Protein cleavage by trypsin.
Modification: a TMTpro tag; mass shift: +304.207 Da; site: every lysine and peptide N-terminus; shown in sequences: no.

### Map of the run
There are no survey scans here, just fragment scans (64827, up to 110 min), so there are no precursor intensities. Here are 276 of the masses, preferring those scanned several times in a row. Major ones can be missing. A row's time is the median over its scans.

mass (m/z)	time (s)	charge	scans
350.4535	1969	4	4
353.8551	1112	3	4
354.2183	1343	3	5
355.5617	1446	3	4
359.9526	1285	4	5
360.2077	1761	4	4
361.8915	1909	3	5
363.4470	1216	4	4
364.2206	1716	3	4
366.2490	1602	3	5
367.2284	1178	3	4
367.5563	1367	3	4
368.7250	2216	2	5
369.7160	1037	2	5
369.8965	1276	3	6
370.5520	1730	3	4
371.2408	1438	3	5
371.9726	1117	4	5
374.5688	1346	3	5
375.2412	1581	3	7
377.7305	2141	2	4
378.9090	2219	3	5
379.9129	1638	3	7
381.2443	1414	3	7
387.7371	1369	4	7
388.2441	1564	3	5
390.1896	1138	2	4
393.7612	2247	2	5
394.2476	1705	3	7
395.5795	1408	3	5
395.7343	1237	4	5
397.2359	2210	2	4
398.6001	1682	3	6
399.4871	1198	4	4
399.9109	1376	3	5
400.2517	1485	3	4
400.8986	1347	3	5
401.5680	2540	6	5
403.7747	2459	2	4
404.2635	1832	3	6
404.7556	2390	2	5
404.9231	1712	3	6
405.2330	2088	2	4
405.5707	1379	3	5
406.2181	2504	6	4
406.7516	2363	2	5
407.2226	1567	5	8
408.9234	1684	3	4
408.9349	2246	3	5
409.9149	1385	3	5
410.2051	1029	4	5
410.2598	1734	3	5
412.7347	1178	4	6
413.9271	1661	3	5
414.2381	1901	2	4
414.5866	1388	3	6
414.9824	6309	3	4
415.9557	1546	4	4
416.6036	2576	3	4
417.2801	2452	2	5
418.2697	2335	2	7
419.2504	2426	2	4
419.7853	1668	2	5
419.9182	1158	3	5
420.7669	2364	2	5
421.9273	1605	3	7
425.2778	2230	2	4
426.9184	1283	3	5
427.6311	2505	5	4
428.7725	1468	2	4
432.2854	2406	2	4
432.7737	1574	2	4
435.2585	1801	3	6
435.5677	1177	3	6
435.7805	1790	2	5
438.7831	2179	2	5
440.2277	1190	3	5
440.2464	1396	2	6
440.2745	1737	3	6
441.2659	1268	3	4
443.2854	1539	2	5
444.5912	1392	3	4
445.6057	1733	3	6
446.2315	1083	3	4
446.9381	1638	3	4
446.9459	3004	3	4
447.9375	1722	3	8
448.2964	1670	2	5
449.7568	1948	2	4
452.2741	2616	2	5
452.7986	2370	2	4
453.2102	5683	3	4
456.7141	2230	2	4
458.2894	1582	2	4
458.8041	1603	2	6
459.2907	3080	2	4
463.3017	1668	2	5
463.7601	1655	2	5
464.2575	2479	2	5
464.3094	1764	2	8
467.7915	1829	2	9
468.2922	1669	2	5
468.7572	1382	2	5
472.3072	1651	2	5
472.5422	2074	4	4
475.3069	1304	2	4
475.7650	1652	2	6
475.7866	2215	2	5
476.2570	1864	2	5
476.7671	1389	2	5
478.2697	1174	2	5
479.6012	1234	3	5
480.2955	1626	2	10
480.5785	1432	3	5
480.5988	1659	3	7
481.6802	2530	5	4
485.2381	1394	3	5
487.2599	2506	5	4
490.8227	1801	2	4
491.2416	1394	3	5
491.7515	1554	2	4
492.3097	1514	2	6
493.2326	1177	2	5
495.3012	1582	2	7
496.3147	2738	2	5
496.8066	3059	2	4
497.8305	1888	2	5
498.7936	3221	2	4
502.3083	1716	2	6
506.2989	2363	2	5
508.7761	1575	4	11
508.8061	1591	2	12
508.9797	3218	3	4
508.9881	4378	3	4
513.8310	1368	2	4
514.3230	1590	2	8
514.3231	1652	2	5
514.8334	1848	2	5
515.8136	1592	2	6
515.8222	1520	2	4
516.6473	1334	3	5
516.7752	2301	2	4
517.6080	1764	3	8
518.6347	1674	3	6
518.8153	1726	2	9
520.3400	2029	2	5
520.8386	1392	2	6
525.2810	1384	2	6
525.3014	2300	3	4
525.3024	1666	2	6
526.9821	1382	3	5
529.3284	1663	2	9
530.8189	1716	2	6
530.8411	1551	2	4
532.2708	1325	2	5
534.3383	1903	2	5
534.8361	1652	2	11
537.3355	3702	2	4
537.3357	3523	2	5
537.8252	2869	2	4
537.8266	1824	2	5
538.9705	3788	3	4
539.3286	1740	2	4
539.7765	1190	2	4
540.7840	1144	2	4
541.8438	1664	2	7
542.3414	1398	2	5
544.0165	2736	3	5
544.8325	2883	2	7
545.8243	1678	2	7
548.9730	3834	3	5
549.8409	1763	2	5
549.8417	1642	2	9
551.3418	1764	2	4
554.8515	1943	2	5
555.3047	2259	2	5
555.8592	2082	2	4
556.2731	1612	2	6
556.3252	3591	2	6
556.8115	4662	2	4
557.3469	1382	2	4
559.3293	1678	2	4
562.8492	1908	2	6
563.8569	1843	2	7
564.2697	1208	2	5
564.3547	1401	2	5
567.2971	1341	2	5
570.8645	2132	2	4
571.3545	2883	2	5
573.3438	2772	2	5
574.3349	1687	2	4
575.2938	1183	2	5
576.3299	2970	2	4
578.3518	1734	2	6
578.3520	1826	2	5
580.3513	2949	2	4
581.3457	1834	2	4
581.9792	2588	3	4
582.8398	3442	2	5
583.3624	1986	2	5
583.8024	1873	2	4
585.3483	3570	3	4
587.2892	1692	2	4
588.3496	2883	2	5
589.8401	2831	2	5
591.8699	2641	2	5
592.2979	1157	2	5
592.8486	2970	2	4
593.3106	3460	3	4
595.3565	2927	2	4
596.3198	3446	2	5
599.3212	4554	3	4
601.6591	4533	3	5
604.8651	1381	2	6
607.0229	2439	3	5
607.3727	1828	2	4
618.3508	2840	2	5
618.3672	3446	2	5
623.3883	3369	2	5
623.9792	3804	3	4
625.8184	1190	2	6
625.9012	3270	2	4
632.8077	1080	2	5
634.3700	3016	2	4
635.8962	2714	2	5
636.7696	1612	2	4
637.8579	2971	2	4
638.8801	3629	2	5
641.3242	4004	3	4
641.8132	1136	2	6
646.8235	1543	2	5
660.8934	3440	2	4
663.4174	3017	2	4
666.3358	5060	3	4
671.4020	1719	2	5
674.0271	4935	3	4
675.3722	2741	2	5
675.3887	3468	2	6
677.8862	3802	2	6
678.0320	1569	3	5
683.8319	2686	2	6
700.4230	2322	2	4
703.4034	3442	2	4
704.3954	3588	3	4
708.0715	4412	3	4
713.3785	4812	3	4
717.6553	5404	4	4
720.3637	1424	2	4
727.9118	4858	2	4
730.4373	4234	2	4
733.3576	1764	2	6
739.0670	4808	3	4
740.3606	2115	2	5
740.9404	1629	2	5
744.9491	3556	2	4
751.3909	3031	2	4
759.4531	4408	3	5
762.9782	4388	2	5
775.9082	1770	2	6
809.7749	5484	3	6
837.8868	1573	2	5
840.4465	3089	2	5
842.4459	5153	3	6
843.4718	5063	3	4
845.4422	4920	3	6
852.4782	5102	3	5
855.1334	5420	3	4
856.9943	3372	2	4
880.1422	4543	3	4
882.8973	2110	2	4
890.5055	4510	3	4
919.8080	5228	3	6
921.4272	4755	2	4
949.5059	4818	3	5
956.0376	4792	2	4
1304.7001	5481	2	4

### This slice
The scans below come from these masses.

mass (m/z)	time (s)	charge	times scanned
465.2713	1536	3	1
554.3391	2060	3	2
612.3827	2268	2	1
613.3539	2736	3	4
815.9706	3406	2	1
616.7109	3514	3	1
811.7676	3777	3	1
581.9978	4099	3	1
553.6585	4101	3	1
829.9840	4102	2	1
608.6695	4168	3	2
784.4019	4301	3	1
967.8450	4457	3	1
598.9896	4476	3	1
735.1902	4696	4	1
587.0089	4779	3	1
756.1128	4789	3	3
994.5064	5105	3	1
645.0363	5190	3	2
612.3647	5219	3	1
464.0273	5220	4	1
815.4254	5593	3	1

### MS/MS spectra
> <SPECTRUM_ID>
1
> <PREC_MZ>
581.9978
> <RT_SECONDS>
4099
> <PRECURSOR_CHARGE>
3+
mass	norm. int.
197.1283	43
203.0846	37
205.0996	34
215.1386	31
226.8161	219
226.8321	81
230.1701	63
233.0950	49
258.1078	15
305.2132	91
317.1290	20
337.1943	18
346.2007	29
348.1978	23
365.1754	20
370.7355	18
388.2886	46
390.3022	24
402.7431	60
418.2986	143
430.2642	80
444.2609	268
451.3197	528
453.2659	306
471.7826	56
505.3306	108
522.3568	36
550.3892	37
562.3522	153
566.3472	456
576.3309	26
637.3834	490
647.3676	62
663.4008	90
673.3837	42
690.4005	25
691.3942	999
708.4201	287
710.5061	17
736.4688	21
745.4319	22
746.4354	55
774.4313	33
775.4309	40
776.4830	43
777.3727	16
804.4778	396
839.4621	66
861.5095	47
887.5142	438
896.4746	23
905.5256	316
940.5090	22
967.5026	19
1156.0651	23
Explained peaks: 197.1283: LT-H2O internal, 203.0846: MA internal, 205.0996: TM-CO internal, 215.1386: LT internal, 233.0950: TM internal, 258.1078: AAD internal, 305.2132: whole tag, 346.2007: y4-NH3^2, 390.3022: a1, 418.2986: b1, 451.3197: y1, 505.3306: b2, 562.3522: b3, 566.3472: y2, 637.3834: y3, 663.4008: a4, 673.3837: b4-H2O, 691.3942: b4, 708.4201: y4, 776.4830: a5, 804.4778: b5, 839.4621: y5, 887.5142: b6-H2O, 905.5256: b6, 940.5090: y6
Assignment: LSGELTMAADK
Confidence in the match: 99%

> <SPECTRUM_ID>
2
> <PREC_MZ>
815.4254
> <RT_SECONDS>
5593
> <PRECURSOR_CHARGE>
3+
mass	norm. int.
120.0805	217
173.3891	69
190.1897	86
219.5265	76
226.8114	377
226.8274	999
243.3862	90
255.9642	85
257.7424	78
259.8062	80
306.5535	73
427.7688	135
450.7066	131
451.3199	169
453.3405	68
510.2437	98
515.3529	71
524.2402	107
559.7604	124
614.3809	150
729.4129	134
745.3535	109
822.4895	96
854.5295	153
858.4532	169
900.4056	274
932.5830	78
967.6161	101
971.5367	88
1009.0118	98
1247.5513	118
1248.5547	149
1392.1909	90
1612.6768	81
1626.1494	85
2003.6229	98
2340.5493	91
Explained peaks: 120.0805: immonium F, 451.3199: y1, 614.3809: y2, 729.4129: y3, 858.4532: y4, 900.4056: b5, 971.5367: y5, 1247.5513: b8, 1248.5547: b8+i
Assignment: GFEM[+15.9949]DFAELLLEDYK
Confidence in the match: 99%

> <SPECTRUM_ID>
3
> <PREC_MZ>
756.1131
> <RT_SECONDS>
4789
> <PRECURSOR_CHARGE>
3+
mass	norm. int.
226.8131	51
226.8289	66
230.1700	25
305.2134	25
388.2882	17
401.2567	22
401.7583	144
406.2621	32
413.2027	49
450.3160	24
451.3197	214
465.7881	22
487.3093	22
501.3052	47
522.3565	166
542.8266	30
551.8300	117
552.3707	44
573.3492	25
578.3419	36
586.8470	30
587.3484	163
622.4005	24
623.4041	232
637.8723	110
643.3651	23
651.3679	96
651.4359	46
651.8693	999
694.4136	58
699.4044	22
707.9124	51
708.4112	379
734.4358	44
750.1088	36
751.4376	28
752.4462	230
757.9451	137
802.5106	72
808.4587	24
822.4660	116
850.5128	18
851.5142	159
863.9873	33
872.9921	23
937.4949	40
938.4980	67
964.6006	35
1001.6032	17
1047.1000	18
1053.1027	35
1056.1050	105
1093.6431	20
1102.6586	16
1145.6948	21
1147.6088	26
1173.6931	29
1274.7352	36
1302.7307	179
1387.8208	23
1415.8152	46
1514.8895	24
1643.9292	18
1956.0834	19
Explained peaks: 305.2134: whole tag, 401.7583: b4^2, 451.3197: y1, 578.3419: b8-H2O^2, 587.3484: b8^2, 734.4358: y4-H2O, 750.1088: parent-H2O^3, 752.4462: y4, 757.9451: b11^2, 802.5106: b4, 1093.6431: y7, 1145.6948: a8, 1173.6931: b8, 1514.8895: b11
Assignment: VLERSNAVDLIVSDK
Confidence in the match: 85%
Could also be: anything else (prob. 15%)

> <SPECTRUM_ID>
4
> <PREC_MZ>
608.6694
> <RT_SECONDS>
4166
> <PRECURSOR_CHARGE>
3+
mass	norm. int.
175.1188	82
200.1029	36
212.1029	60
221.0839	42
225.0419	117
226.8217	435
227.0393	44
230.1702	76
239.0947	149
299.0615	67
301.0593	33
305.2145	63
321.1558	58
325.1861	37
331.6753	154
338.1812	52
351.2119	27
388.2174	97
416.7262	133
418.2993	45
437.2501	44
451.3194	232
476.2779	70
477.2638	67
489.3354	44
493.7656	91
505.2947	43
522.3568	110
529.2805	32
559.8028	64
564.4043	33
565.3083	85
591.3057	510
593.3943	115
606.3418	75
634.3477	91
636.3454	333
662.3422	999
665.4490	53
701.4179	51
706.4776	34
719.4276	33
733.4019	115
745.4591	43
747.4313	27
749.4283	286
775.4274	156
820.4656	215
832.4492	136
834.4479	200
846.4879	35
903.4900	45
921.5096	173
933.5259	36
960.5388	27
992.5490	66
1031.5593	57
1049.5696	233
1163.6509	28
Explained peaks: 175.1188: y1, 200.1029: AQ internal, 305.2145: whole tag, 321.1558: y2-NH3, 338.1812: y2, 437.2501: y3, 476.2779: b2, 565.3083: y4, 591.3057: b3, 634.3477: a4, 636.3454: y5, 662.3422: b4, 747.4313: a5, 749.4283: y6, 775.4274: b5, 820.4656: y7, 832.4492: b6, 903.4900: b7, 921.5096: y8, 992.5490: y9, 1031.5593: y10-H2O, 1049.5696: y10
Assignment: GNN[+0.9840]ALGATALAQVYR
Confidence in the match: 55%
Could also be: GN[+0.9840]NALGATALAQVYR (prob. 40%)

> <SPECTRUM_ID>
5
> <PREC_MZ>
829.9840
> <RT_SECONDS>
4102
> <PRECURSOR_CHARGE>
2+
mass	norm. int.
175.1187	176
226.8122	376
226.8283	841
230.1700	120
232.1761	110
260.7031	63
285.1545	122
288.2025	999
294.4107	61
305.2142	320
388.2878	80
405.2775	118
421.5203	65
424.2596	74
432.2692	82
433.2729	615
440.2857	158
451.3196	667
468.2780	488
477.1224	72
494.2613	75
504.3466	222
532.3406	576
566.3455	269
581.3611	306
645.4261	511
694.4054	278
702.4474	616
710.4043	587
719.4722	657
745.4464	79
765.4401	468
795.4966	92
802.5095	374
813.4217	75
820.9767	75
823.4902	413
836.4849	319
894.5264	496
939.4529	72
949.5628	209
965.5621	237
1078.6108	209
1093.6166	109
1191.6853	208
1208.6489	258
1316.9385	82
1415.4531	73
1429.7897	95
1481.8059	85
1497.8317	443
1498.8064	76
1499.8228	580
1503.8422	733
Explained peaks: 305.2142: whole tag, 440.2857: a1, 451.3196: y1, 468.2780: b1, 566.3455: y2, 581.3611: b2, 694.4054: y3, 710.4043: b3, 765.4401: y4, 795.4966: a4, 820.9767: parent-H2O^2, 823.4902: b4, 836.4849: y5, 894.5264: b5, 949.5628: y6, 965.5621: b6, 1078.6108: y7, 1093.6166: b7, 1191.6853: y8, 1208.6489: b8
Assignment: YLELAAQDK
Confidence in the match: 99%

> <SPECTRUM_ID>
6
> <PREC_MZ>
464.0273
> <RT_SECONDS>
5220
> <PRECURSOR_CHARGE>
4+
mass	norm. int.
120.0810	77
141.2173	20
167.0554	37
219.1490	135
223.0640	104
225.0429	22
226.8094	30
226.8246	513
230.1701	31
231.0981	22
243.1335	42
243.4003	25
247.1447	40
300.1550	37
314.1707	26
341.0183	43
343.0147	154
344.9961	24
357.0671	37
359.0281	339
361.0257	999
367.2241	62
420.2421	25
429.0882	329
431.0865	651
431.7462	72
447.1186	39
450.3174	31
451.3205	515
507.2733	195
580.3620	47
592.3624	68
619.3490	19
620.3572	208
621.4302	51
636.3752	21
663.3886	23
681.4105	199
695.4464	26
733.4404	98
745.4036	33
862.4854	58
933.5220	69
Explained peaks: 300.1550: AID internal, 314.1707: LEA internal, 420.2421: b1, 451.3205: y1, 507.2733: b2, 592.3624: a3, 620.3572: b3, 621.4302: y3, 733.4404: b4, 862.4854: b5, 933.5220: b6
Assignment: DSILEAIDAGIK
Confidence in the match: 99%

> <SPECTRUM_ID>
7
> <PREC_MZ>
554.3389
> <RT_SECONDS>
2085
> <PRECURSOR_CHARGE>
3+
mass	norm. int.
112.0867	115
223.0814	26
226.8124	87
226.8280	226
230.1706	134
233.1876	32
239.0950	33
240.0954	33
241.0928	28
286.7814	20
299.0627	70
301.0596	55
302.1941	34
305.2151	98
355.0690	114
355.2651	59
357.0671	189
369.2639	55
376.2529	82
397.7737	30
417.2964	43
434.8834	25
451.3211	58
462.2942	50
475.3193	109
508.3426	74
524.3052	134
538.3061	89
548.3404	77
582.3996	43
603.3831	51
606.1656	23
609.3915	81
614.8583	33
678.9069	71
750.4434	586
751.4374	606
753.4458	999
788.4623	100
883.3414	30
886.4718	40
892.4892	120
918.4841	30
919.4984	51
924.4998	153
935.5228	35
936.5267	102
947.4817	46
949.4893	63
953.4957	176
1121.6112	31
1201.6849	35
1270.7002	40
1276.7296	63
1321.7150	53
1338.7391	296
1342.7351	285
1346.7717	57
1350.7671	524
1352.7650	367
Explained peaks: 305.2151: whole tag, 369.2639: b1^2, 397.7737: b2^2, 451.3211: y1, 462.2942: b3^2, 508.3426: y2, 548.3404: parent-H2O^3, 609.3915: y3, 924.4998: y6
Assignment: KGEETGK
Confidence in the match: 90%

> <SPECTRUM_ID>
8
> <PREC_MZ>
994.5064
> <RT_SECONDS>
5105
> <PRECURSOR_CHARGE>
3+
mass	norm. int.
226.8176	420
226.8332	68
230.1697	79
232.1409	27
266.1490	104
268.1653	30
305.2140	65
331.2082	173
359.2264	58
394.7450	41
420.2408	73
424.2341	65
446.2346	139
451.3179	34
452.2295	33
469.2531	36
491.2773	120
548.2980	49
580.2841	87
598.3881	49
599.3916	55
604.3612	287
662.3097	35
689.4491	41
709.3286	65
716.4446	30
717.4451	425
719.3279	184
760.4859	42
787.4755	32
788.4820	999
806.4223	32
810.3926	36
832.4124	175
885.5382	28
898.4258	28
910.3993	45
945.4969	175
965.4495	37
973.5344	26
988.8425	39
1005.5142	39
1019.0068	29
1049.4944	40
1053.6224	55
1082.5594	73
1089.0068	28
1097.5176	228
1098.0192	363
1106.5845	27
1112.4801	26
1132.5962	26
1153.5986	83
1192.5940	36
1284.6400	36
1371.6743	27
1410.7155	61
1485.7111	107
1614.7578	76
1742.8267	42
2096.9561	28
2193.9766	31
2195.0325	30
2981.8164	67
Explained peaks: 232.1409: y2, 266.1490: APP internal, 305.2140: whole tag, 331.2082: y3, 420.2408: b1, 446.2346: y4, 452.2295: PPAW internal, 491.2773: b2, 580.2841: PPAWQ internal, 604.3612: b3, 662.3097: y6, 689.4491: a4, 709.3286: PPAWQE internal, 717.4451: b4, 719.3279: y7, 760.4859: a5, 788.4820: b5, 832.4124: y8, 885.5382: b6, 945.4969: y9, 988.8425: parent-NH3^3, 1019.0068: b17^2, 1053.6224: b8, 1082.5594: y10, 1089.0068: y21-NH3^2, 1097.5176: y21^2, 1098.0192: y21^2+i, 1153.5986: y11, 1284.6400: y12, 1371.6743: y13, 1485.7111: y15, 1614.7578: y16, 1742.8267: y17, 2096.9561: y20
Assignment: DALLAPPAWQEGGSMAHLLGTDDVGR
Confidence in the match: 99%

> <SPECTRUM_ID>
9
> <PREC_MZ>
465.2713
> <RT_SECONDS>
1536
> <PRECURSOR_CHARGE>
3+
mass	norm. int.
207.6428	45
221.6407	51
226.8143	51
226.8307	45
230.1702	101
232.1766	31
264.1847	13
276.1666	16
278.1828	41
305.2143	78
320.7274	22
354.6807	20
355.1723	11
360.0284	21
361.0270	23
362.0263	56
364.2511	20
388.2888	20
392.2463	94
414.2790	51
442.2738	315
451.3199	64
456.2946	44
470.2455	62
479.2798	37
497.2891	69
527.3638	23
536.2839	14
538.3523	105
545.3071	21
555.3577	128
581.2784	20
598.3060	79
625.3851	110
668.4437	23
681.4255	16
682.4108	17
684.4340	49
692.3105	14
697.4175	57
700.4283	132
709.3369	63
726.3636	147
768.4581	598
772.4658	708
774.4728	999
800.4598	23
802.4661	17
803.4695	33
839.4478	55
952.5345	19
Explained peaks: 221.6407: b1^2, 276.1666: y2, 278.1828: b2^2, 305.2143: whole tag, 354.6807: y6-H2O^2, 355.1723: y6-NH3^2, 414.2790: a1, 442.2738: b1, 470.2455: y4, 527.3638: a2, 555.3577: b2, 581.2784: y5-NH3, 598.3060: y5, 668.4437: b3, 709.3369: y6-NH3, 726.3636: y6, 839.4478: y7, 952.5345: y8
Assignment: HLIQQGHTR
Confidence in the match: 99%

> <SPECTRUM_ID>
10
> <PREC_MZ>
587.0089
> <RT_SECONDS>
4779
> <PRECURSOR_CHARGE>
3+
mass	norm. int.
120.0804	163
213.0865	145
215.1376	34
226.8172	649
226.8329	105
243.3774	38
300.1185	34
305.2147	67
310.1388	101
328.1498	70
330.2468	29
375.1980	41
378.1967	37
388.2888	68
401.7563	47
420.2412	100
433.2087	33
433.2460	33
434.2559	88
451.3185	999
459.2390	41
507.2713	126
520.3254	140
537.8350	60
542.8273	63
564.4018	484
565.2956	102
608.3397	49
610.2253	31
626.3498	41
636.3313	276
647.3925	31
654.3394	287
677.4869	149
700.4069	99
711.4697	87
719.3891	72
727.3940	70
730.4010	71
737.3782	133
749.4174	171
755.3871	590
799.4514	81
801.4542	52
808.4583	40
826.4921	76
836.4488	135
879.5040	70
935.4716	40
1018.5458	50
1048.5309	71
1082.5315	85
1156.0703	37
Explained peaks: 120.0804: immonium F, 305.2147: whole tag, 310.1388: PTE-H2O internal, 328.1498: PTE internal, 420.2412: b1, 433.2087: SFTP internal, 451.3185: y1, 507.2713: b2, 564.4018: y2, 626.3498: a3, 636.3313: b3-H2O, 654.3394: b3, 677.4869: y3, 727.3940: a4, 737.3782: b4-H2O, 755.3871: b4, 935.4716: b6-H2O, 1082.5315: b7
Assignment: DSFTPTELLK
Confidence in the match: 99%

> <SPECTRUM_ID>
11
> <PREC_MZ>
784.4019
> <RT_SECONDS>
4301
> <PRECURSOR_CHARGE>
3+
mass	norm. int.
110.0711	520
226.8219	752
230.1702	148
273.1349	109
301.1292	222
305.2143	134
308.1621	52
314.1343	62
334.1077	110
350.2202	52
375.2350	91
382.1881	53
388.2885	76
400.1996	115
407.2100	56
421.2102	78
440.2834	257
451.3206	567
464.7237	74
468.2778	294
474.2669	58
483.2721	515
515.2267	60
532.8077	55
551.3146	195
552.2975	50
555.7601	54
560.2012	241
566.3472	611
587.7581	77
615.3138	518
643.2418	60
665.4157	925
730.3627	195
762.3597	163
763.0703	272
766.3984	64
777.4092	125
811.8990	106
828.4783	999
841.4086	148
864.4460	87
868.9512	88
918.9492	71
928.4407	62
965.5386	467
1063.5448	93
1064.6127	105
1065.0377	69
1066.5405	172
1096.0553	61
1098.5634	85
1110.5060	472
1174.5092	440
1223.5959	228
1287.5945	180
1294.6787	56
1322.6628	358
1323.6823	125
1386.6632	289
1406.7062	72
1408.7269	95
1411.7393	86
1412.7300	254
Explained peaks: 110.0711: immonium H, 273.1349: HY-CO internal, 301.1292: HY internal, 305.2143: whole tag, 314.1343: PES internal, 334.1077: SMD internal, 350.2202: IVH internal, 400.1996: VHY internal, 440.2834: a1, 451.3206: y1, 468.2778: b1, 474.2669: y5-H2O^2, 483.2721: y5^2, 515.2267: HYVD internal, 532.8077: y6^2, 551.3146: b2-CH4SO, 560.2012: PESMD internal, 566.3472: y2, 615.3138: b2, 665.4157: y3, 762.3597: b10^2, 763.0703: parent-CH4SO^3, 777.4092: b4-CH4SO, 828.4783: y4, 841.4086: b4, 864.4460: b5-CH4SO, 868.9512: y12^2, 928.4407: b5, 965.5386: y5, 1064.6127: y6, 1110.5060: b7-CH4SO, 1174.5092: b7, 1223.5959: b8-CH4SO, 1287.5945: b8, 1322.6628: b9-CH4SO, 1386.6632: b9
Assignment: YM[+15.9949]PESMDIVHYVDK
Confidence in the match: 99%

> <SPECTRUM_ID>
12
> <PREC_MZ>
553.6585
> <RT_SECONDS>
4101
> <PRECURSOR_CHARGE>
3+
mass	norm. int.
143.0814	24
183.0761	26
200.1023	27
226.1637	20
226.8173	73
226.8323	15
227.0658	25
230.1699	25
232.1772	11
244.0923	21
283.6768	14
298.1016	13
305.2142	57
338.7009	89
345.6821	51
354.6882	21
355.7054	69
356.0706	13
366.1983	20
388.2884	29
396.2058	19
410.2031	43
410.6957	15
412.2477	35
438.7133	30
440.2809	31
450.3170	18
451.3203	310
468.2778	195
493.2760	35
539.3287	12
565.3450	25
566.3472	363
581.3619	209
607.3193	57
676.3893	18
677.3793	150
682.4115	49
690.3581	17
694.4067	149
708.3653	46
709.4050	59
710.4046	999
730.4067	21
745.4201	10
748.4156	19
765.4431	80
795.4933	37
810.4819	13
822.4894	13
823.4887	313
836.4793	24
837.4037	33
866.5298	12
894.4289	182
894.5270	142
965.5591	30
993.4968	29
The same neutral mass as scan 5, at another charge and at about the same time. The peaks in common include that scan's b4, b5, b6, y1, y2, y3, y4 and y5.
Explained peaks: 143.0814: AA internal, 200.1023: AQ internal, 226.1637: y1^2, 244.0923: QD internal, 283.6768: y2^2, 305.2142: whole tag, 338.7009: y3-H2O^2, 440.2809: a1, 451.3203: y1, 468.2778: b1, 566.3472: y2, 581.3619: b2, 676.3893: y3-H2O, 677.3793: y3-NH3, 682.4115: a3, 694.4067: y3, 710.4046: b3, 748.4156: y4-NH3, 765.4431: y4, 795.4933: a4, 823.4887: b4, 836.4793: y5, 866.5298: a5, 894.5270: b5, 965.5591: b6
Assignment: YLELAAQDK
Confidence in the match: 99%

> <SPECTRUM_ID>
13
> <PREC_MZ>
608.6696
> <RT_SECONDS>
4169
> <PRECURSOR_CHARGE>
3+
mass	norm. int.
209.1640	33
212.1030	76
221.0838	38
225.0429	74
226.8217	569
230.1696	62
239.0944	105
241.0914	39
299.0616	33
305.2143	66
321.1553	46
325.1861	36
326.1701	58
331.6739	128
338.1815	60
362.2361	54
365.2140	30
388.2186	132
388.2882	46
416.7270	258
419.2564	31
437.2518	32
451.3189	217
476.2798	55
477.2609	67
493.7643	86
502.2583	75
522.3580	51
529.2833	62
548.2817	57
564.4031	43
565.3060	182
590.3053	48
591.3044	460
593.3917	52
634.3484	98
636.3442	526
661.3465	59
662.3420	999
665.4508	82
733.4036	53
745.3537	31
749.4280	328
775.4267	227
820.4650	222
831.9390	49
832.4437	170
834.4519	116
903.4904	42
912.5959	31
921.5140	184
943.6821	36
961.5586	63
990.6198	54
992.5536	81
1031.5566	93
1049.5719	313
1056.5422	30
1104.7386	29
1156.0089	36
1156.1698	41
Explained peaks: 305.2143: whole tag, 321.1553: y2-NH3, 338.1815: y2, 362.2361: b1, 437.2518: y3, 477.2609: b2, 548.2817: y4-NH3, 565.3060: y4, 591.3044: b3, 634.3484: a4, 636.3442: y5, 662.3420: b4, 749.4280: y6, 775.4267: b5, 820.4650: y7, 832.4437: b6, 903.4904: b7, 921.5140: y8, 992.5536: y9, 1031.5566: y10-H2O, 1049.5719: y10
Assignment: GN[+0.9840]NALGATALAQVYR
Confidence in the match: 55%
Could also be: GNN[+0.9840]ALGATALAQVYR (prob. 45%)

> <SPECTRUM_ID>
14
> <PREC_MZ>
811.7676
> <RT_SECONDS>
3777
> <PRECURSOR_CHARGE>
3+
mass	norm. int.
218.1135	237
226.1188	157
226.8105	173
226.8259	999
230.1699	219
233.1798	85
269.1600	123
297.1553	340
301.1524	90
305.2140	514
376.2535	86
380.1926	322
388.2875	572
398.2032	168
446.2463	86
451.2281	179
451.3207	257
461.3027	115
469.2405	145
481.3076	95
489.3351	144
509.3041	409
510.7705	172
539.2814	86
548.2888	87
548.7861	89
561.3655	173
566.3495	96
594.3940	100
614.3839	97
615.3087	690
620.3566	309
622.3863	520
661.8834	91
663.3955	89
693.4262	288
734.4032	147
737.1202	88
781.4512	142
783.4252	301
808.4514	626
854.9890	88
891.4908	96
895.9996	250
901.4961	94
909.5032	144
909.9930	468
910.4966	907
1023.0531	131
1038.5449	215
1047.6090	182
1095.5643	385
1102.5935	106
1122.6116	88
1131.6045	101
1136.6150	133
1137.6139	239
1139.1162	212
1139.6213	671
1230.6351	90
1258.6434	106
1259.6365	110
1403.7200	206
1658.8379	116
Explained peaks: 218.1135: y2, 226.1188: PAG internal, 297.1553: PAGA internal, 301.1524: y3-H2O, 305.2140: whole tag, 398.2032: PAGAT internal, 469.2405: PAGATA internal, 481.3076: a2, 509.3041: b2, 594.3940: a3, 615.3087: y7, 622.3863: b3, 693.4262: b4, 781.4512: GYQK internal, 808.4514: b5, 891.4908: b6-H2O, 909.5032: b6, 909.9930: b11^2, 910.4966: b11^2+i, 1038.5449: b7, 1047.6090: y8, 1095.5643: b8
Assignment: GFIADTEGYQKPAGATAQ
Confidence in the match: 99%

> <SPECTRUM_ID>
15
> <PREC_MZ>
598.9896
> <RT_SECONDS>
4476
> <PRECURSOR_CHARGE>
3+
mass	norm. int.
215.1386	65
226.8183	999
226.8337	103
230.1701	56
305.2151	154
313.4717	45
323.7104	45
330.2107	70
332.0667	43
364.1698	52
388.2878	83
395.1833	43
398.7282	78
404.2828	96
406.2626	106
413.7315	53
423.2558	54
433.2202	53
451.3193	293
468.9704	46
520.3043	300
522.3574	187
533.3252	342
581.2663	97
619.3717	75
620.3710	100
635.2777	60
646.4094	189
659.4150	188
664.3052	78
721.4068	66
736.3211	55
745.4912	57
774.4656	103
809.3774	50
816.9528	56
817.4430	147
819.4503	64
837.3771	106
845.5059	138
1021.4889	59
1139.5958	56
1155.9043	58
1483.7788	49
Explained peaks: 305.2151: whole tag, 404.2828: b1, 433.2202: y3, 533.3252: b2, 635.2777: y5, 646.4094: b3, 736.3211: y6, 774.4656: b4, 837.3771: y7, 845.5059: b5, 1021.4889: y9
Assignment: VELQALTTSDFE[-18.0106]R
Confidence in the match: 60%
Could also be: VELQALTTSD[-18.0106]FER (prob. 15%); VELQALTTS[-18.0106]DFER (prob. 10%); anything else (prob. 15%)

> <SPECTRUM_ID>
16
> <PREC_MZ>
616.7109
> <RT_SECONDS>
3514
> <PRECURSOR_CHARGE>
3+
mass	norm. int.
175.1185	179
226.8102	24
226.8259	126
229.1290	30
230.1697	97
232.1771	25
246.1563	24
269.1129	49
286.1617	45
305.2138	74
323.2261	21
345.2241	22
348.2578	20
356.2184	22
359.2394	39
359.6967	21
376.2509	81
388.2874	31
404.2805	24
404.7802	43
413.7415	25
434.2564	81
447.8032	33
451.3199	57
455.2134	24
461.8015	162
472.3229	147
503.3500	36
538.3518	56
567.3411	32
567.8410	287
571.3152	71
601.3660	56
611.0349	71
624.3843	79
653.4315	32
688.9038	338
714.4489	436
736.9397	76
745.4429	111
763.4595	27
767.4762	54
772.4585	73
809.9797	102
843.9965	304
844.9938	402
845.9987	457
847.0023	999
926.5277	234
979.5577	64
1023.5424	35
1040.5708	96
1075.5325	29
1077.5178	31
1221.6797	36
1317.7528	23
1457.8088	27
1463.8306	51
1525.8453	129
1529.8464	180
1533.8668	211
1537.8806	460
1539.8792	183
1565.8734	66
Explained peaks: 175.1185: y1, 229.1290: y2-NH3, 246.1563: y2, 305.2138: whole tag, 348.2578: a1, 356.2184: IEI internal, 359.2394: y3, 376.2509: b1, 404.7802: b2^2, 455.2134: PDIE internal, 461.8015: b3^2, 472.3229: y4, 567.8410: b5^2, 601.3660: y5, 611.0349: parent-NH3^3, 624.3843: b6^2, 688.9038: b7^2, 714.4489: y6, 736.9397: y10^2, 745.4429: b8^2, 926.5277: y8, 1023.5424: y9-NH3, 1040.5708: y9
Assignment: AKNPDIEIIAR
Confidence in the match: 99%

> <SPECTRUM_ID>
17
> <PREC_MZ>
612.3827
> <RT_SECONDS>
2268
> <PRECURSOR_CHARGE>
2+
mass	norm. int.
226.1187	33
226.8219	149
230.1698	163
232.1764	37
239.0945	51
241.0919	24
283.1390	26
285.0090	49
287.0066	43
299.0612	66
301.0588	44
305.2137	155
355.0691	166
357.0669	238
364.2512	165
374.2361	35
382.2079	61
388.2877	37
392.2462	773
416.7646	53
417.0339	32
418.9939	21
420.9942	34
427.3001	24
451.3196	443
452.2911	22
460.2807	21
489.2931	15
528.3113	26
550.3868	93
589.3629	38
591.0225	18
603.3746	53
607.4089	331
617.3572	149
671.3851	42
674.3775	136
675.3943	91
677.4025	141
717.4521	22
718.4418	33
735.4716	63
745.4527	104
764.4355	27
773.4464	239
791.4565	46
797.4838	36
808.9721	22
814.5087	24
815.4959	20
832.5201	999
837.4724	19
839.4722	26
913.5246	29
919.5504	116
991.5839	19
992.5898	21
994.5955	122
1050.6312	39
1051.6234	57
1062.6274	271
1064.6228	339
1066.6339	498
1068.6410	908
Explained peaks: 283.1390: PGGA internal, 305.2137: whole tag, 364.2512: a1, 382.2079: PGGAV internal, 392.2462: b1, 416.7646: y6^2, 451.3196: y1, 528.3113: b3-H2O, 550.3868: y2, 603.3746: parent-H2O^2, 674.3775: b5, 718.4418: y5-NH3, 735.4716: y5, 745.4527: a6, 773.4464: b6, 815.4959: y6-NH3, 832.5201: y6
Assignment: SPGGAVK
Confidence in the match: 55%
Could also be: SPGAGVK (prob. 30%)

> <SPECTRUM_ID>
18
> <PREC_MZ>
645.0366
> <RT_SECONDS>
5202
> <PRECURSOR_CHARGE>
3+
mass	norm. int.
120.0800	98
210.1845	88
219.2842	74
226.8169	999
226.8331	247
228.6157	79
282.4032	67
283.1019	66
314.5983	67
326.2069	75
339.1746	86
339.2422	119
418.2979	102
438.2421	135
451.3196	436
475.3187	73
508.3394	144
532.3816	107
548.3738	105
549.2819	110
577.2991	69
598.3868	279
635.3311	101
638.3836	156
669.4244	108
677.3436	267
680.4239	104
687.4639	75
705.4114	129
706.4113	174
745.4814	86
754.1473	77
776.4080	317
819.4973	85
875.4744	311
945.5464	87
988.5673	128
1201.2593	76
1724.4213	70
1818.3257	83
Explained peaks: 120.0800: immonium F, 451.3196: y1, 549.2819: b2, 598.3868: y2, 669.4244: y3, 677.3436: b3, 776.4080: b4, 875.4744: b5, 945.5464: y5, 988.5673: b6
Assignment: EN[+0.9840]QVVLFEAFK
Confidence in the match: 95%

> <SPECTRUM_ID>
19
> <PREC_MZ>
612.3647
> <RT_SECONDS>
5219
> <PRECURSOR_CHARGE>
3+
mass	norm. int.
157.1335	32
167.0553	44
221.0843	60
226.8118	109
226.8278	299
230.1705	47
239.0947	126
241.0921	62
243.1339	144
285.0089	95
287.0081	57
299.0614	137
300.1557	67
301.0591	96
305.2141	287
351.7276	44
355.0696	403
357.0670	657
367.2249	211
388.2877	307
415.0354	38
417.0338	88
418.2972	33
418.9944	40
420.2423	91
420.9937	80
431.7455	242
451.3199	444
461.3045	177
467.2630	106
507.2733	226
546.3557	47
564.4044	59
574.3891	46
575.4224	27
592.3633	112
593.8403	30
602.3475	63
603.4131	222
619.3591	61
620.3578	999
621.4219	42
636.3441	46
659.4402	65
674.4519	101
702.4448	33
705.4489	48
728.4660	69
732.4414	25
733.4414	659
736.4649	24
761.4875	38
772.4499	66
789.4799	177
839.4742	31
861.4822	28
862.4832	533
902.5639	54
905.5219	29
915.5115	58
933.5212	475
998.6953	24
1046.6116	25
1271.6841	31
Compared with scan 6, this peptide measures about 18.01 Da lighter. The peaks in common include scan 6's b1, b2, b3, b4, b5, b6, y1 and y3.
Explained peaks: 243.1339: LE internal, 305.2141: whole tag, 420.2423: b1, 451.3199: y1, 507.2733: b2, 564.4044: y2, 592.3633: a3, 602.3475: b3-H2O, 603.4131: y3-H2O, 620.3578: b3, 621.4219: y3, 674.4519: y4-H2O, 705.4489: a4, 733.4414: b4, 772.4499: y5-NH3, 789.4799: y5, 862.4832: b5, 902.5639: y6, 905.5219: a6, 915.5115: b6-H2O, 933.5212: b6, 1046.6116: b7, 1271.6841: b10
Assignment: DSILEAID[-18.0106]AGIK
Confidence in the match: 55%
Could also be: anything else (prob. 45%)

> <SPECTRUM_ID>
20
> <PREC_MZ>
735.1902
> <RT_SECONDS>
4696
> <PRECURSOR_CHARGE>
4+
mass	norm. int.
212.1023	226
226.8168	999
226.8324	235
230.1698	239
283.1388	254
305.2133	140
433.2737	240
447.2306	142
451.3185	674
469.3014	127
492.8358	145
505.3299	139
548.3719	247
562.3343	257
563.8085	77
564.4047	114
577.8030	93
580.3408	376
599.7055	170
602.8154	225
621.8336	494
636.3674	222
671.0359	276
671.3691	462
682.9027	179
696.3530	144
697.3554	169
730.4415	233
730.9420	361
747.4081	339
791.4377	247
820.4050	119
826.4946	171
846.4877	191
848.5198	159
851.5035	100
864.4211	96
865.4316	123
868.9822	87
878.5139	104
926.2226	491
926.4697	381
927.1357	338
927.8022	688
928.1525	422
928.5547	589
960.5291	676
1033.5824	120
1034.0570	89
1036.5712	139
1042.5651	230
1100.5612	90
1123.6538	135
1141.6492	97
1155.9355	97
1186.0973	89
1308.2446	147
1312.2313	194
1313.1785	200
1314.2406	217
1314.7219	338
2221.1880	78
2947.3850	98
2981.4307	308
Explained peaks: 305.2133: whole tag, 451.3185: y1, 469.3014: b3^2, 562.3343: b5^2, 564.4047: y2, 599.7055: b8^3, 682.9027: b7^2, 730.9420: parent-NH3^4, 826.4946: y4, 851.5035: y9^2, 1042.5651: y6, 1123.6538: b5, 1141.6492: y7
Assignment: KAEADIQKVTDDFIK
Confidence in the match: 99%

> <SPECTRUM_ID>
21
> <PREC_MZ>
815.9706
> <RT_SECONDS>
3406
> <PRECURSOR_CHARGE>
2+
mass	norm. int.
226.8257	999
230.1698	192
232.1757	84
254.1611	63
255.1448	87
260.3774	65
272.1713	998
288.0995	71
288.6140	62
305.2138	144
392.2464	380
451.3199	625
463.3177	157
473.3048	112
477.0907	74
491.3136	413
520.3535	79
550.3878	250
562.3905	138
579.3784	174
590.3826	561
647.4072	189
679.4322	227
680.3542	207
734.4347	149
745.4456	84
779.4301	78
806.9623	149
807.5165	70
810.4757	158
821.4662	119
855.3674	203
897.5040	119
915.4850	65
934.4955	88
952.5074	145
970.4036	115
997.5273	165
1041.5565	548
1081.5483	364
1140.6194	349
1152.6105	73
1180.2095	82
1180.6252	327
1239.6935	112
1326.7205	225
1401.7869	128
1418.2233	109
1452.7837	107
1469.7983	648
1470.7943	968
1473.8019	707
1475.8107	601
Explained peaks: 305.2138: whole tag, 392.2464: b1, 451.3199: y1, 463.3177: a2, 473.3048: b2-H2O, 491.3136: b2, 550.3878: y2, 562.3905: a3, 590.3826: b3, 647.4072: b4, 679.4322: y3, 734.4347: b5, 806.9623: parent-H2O^2, 810.4757: y4, 821.4662: b6, 897.5040: y5, 934.4955: b7-H2O, 952.5074: b7, 1041.5565: y7, 1081.5483: b8, 1140.6194: y8, 1180.6252: b9, 1239.6935: y9
Assignment: SVVGSSMEVK
Confidence in the match: 99%

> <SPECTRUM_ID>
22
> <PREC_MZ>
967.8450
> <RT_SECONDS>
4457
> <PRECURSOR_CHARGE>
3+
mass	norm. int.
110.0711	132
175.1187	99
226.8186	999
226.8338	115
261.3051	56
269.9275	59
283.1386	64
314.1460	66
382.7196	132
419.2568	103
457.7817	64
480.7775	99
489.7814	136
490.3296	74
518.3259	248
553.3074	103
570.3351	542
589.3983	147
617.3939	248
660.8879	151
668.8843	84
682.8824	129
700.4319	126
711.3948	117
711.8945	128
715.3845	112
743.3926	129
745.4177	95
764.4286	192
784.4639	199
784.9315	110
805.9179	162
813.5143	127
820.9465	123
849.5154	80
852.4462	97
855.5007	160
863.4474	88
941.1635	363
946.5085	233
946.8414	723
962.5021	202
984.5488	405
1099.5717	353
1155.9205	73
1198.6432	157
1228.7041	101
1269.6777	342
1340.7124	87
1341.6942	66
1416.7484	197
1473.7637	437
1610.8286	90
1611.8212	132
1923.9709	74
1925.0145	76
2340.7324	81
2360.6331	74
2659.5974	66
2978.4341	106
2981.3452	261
Explained peaks: 110.0711: immonium H, 175.1187: y1, 283.1386: PAN internal, 314.1460: AQN internal, 419.2568: b1, 490.3296: a2, 518.3259: b2, 553.3074: y5-NH3, 570.3351: y5, 589.3983: a3, 617.3939: b3, 700.4319: b4-CH4SO, 743.3926: b11^2, 764.4286: b4, 784.4639: y7, 805.9179: y15^2, 813.5143: b5-CH4SO, 852.4462: b13^2, 855.5007: y8, 946.5085: parent-CH4SO^3, 946.8414: parent-CH4SO^3+i, 984.5488: y9, 1099.5717: y10, 1198.6432: y11, 1269.6777: y12, 1416.7484: y13, 1473.7637: y14, 1610.8286: y15, 1611.8212: y15+i, 1923.9709: y18
Assignment: NVVM[+15.9949]ITAQNHGFAVDEATLPANLR
Confidence in the match: 99%

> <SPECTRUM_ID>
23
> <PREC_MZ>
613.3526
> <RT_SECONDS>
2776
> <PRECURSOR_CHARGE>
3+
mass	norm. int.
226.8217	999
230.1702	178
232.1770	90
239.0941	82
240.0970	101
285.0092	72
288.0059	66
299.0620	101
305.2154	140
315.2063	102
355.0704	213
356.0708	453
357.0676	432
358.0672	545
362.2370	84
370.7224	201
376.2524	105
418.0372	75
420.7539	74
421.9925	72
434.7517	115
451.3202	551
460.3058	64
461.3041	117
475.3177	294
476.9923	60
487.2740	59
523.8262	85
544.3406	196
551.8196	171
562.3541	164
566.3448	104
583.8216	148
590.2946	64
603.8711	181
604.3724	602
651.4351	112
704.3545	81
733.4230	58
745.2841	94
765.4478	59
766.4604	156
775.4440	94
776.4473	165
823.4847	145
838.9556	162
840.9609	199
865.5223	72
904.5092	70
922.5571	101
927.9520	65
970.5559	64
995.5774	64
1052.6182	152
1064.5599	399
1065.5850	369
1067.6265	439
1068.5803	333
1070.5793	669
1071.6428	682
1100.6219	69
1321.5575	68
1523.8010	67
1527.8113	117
Explained peaks: 305.2154: whole tag, 370.7224: b4^2, 376.2524: b1, 434.7517: b5^2, 451.3202: y1, 475.3177: b2, 651.4351: y3, 766.4604: y4, 823.4847: y5, 970.5559: y6
Assignment: AVHQQFGDTVK
Confidence in the match: 90%

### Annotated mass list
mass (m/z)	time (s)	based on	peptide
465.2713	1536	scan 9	HLIQQGHTR
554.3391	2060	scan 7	KGEETGK
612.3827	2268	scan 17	SPGGAVK (uncertain)
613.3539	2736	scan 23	AVHQQFGDTVK
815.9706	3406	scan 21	SVVGSSMEVK
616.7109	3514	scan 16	AKNPDIEIIAR
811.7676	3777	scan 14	GFIADTEGYQKPAGATAQ
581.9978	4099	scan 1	LSGELTMAADK
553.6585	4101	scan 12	YLELAAQDK
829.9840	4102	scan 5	YLELAAQDK
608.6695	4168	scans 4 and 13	GNN[+0.9840]ALGATALAQVYR (site uncertain)
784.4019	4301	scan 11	YM[+15.9949]PESMDIVHYVDK
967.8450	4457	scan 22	NVVM[+15.9949]ITAQNHGFAVDEATLPANLR
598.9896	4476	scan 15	VELQALTTSDFE[-18.0106]R (site uncertain)
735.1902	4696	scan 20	KAEADIQKVTDDFIK
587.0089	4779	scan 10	DSFTPTELLK
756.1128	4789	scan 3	VLERSNAVDLIVSDK
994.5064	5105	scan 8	DALLAPPAWQEGGSMAHLLGTDDVGR
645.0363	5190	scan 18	EN[+0.9840]QVVLFEAFK
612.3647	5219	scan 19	DSILEAID[-18.0106]AGIK (uncertain)
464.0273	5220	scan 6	DSILEAIDAGIK
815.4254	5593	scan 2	GFEM[+15.9949]DFAELLLEDYK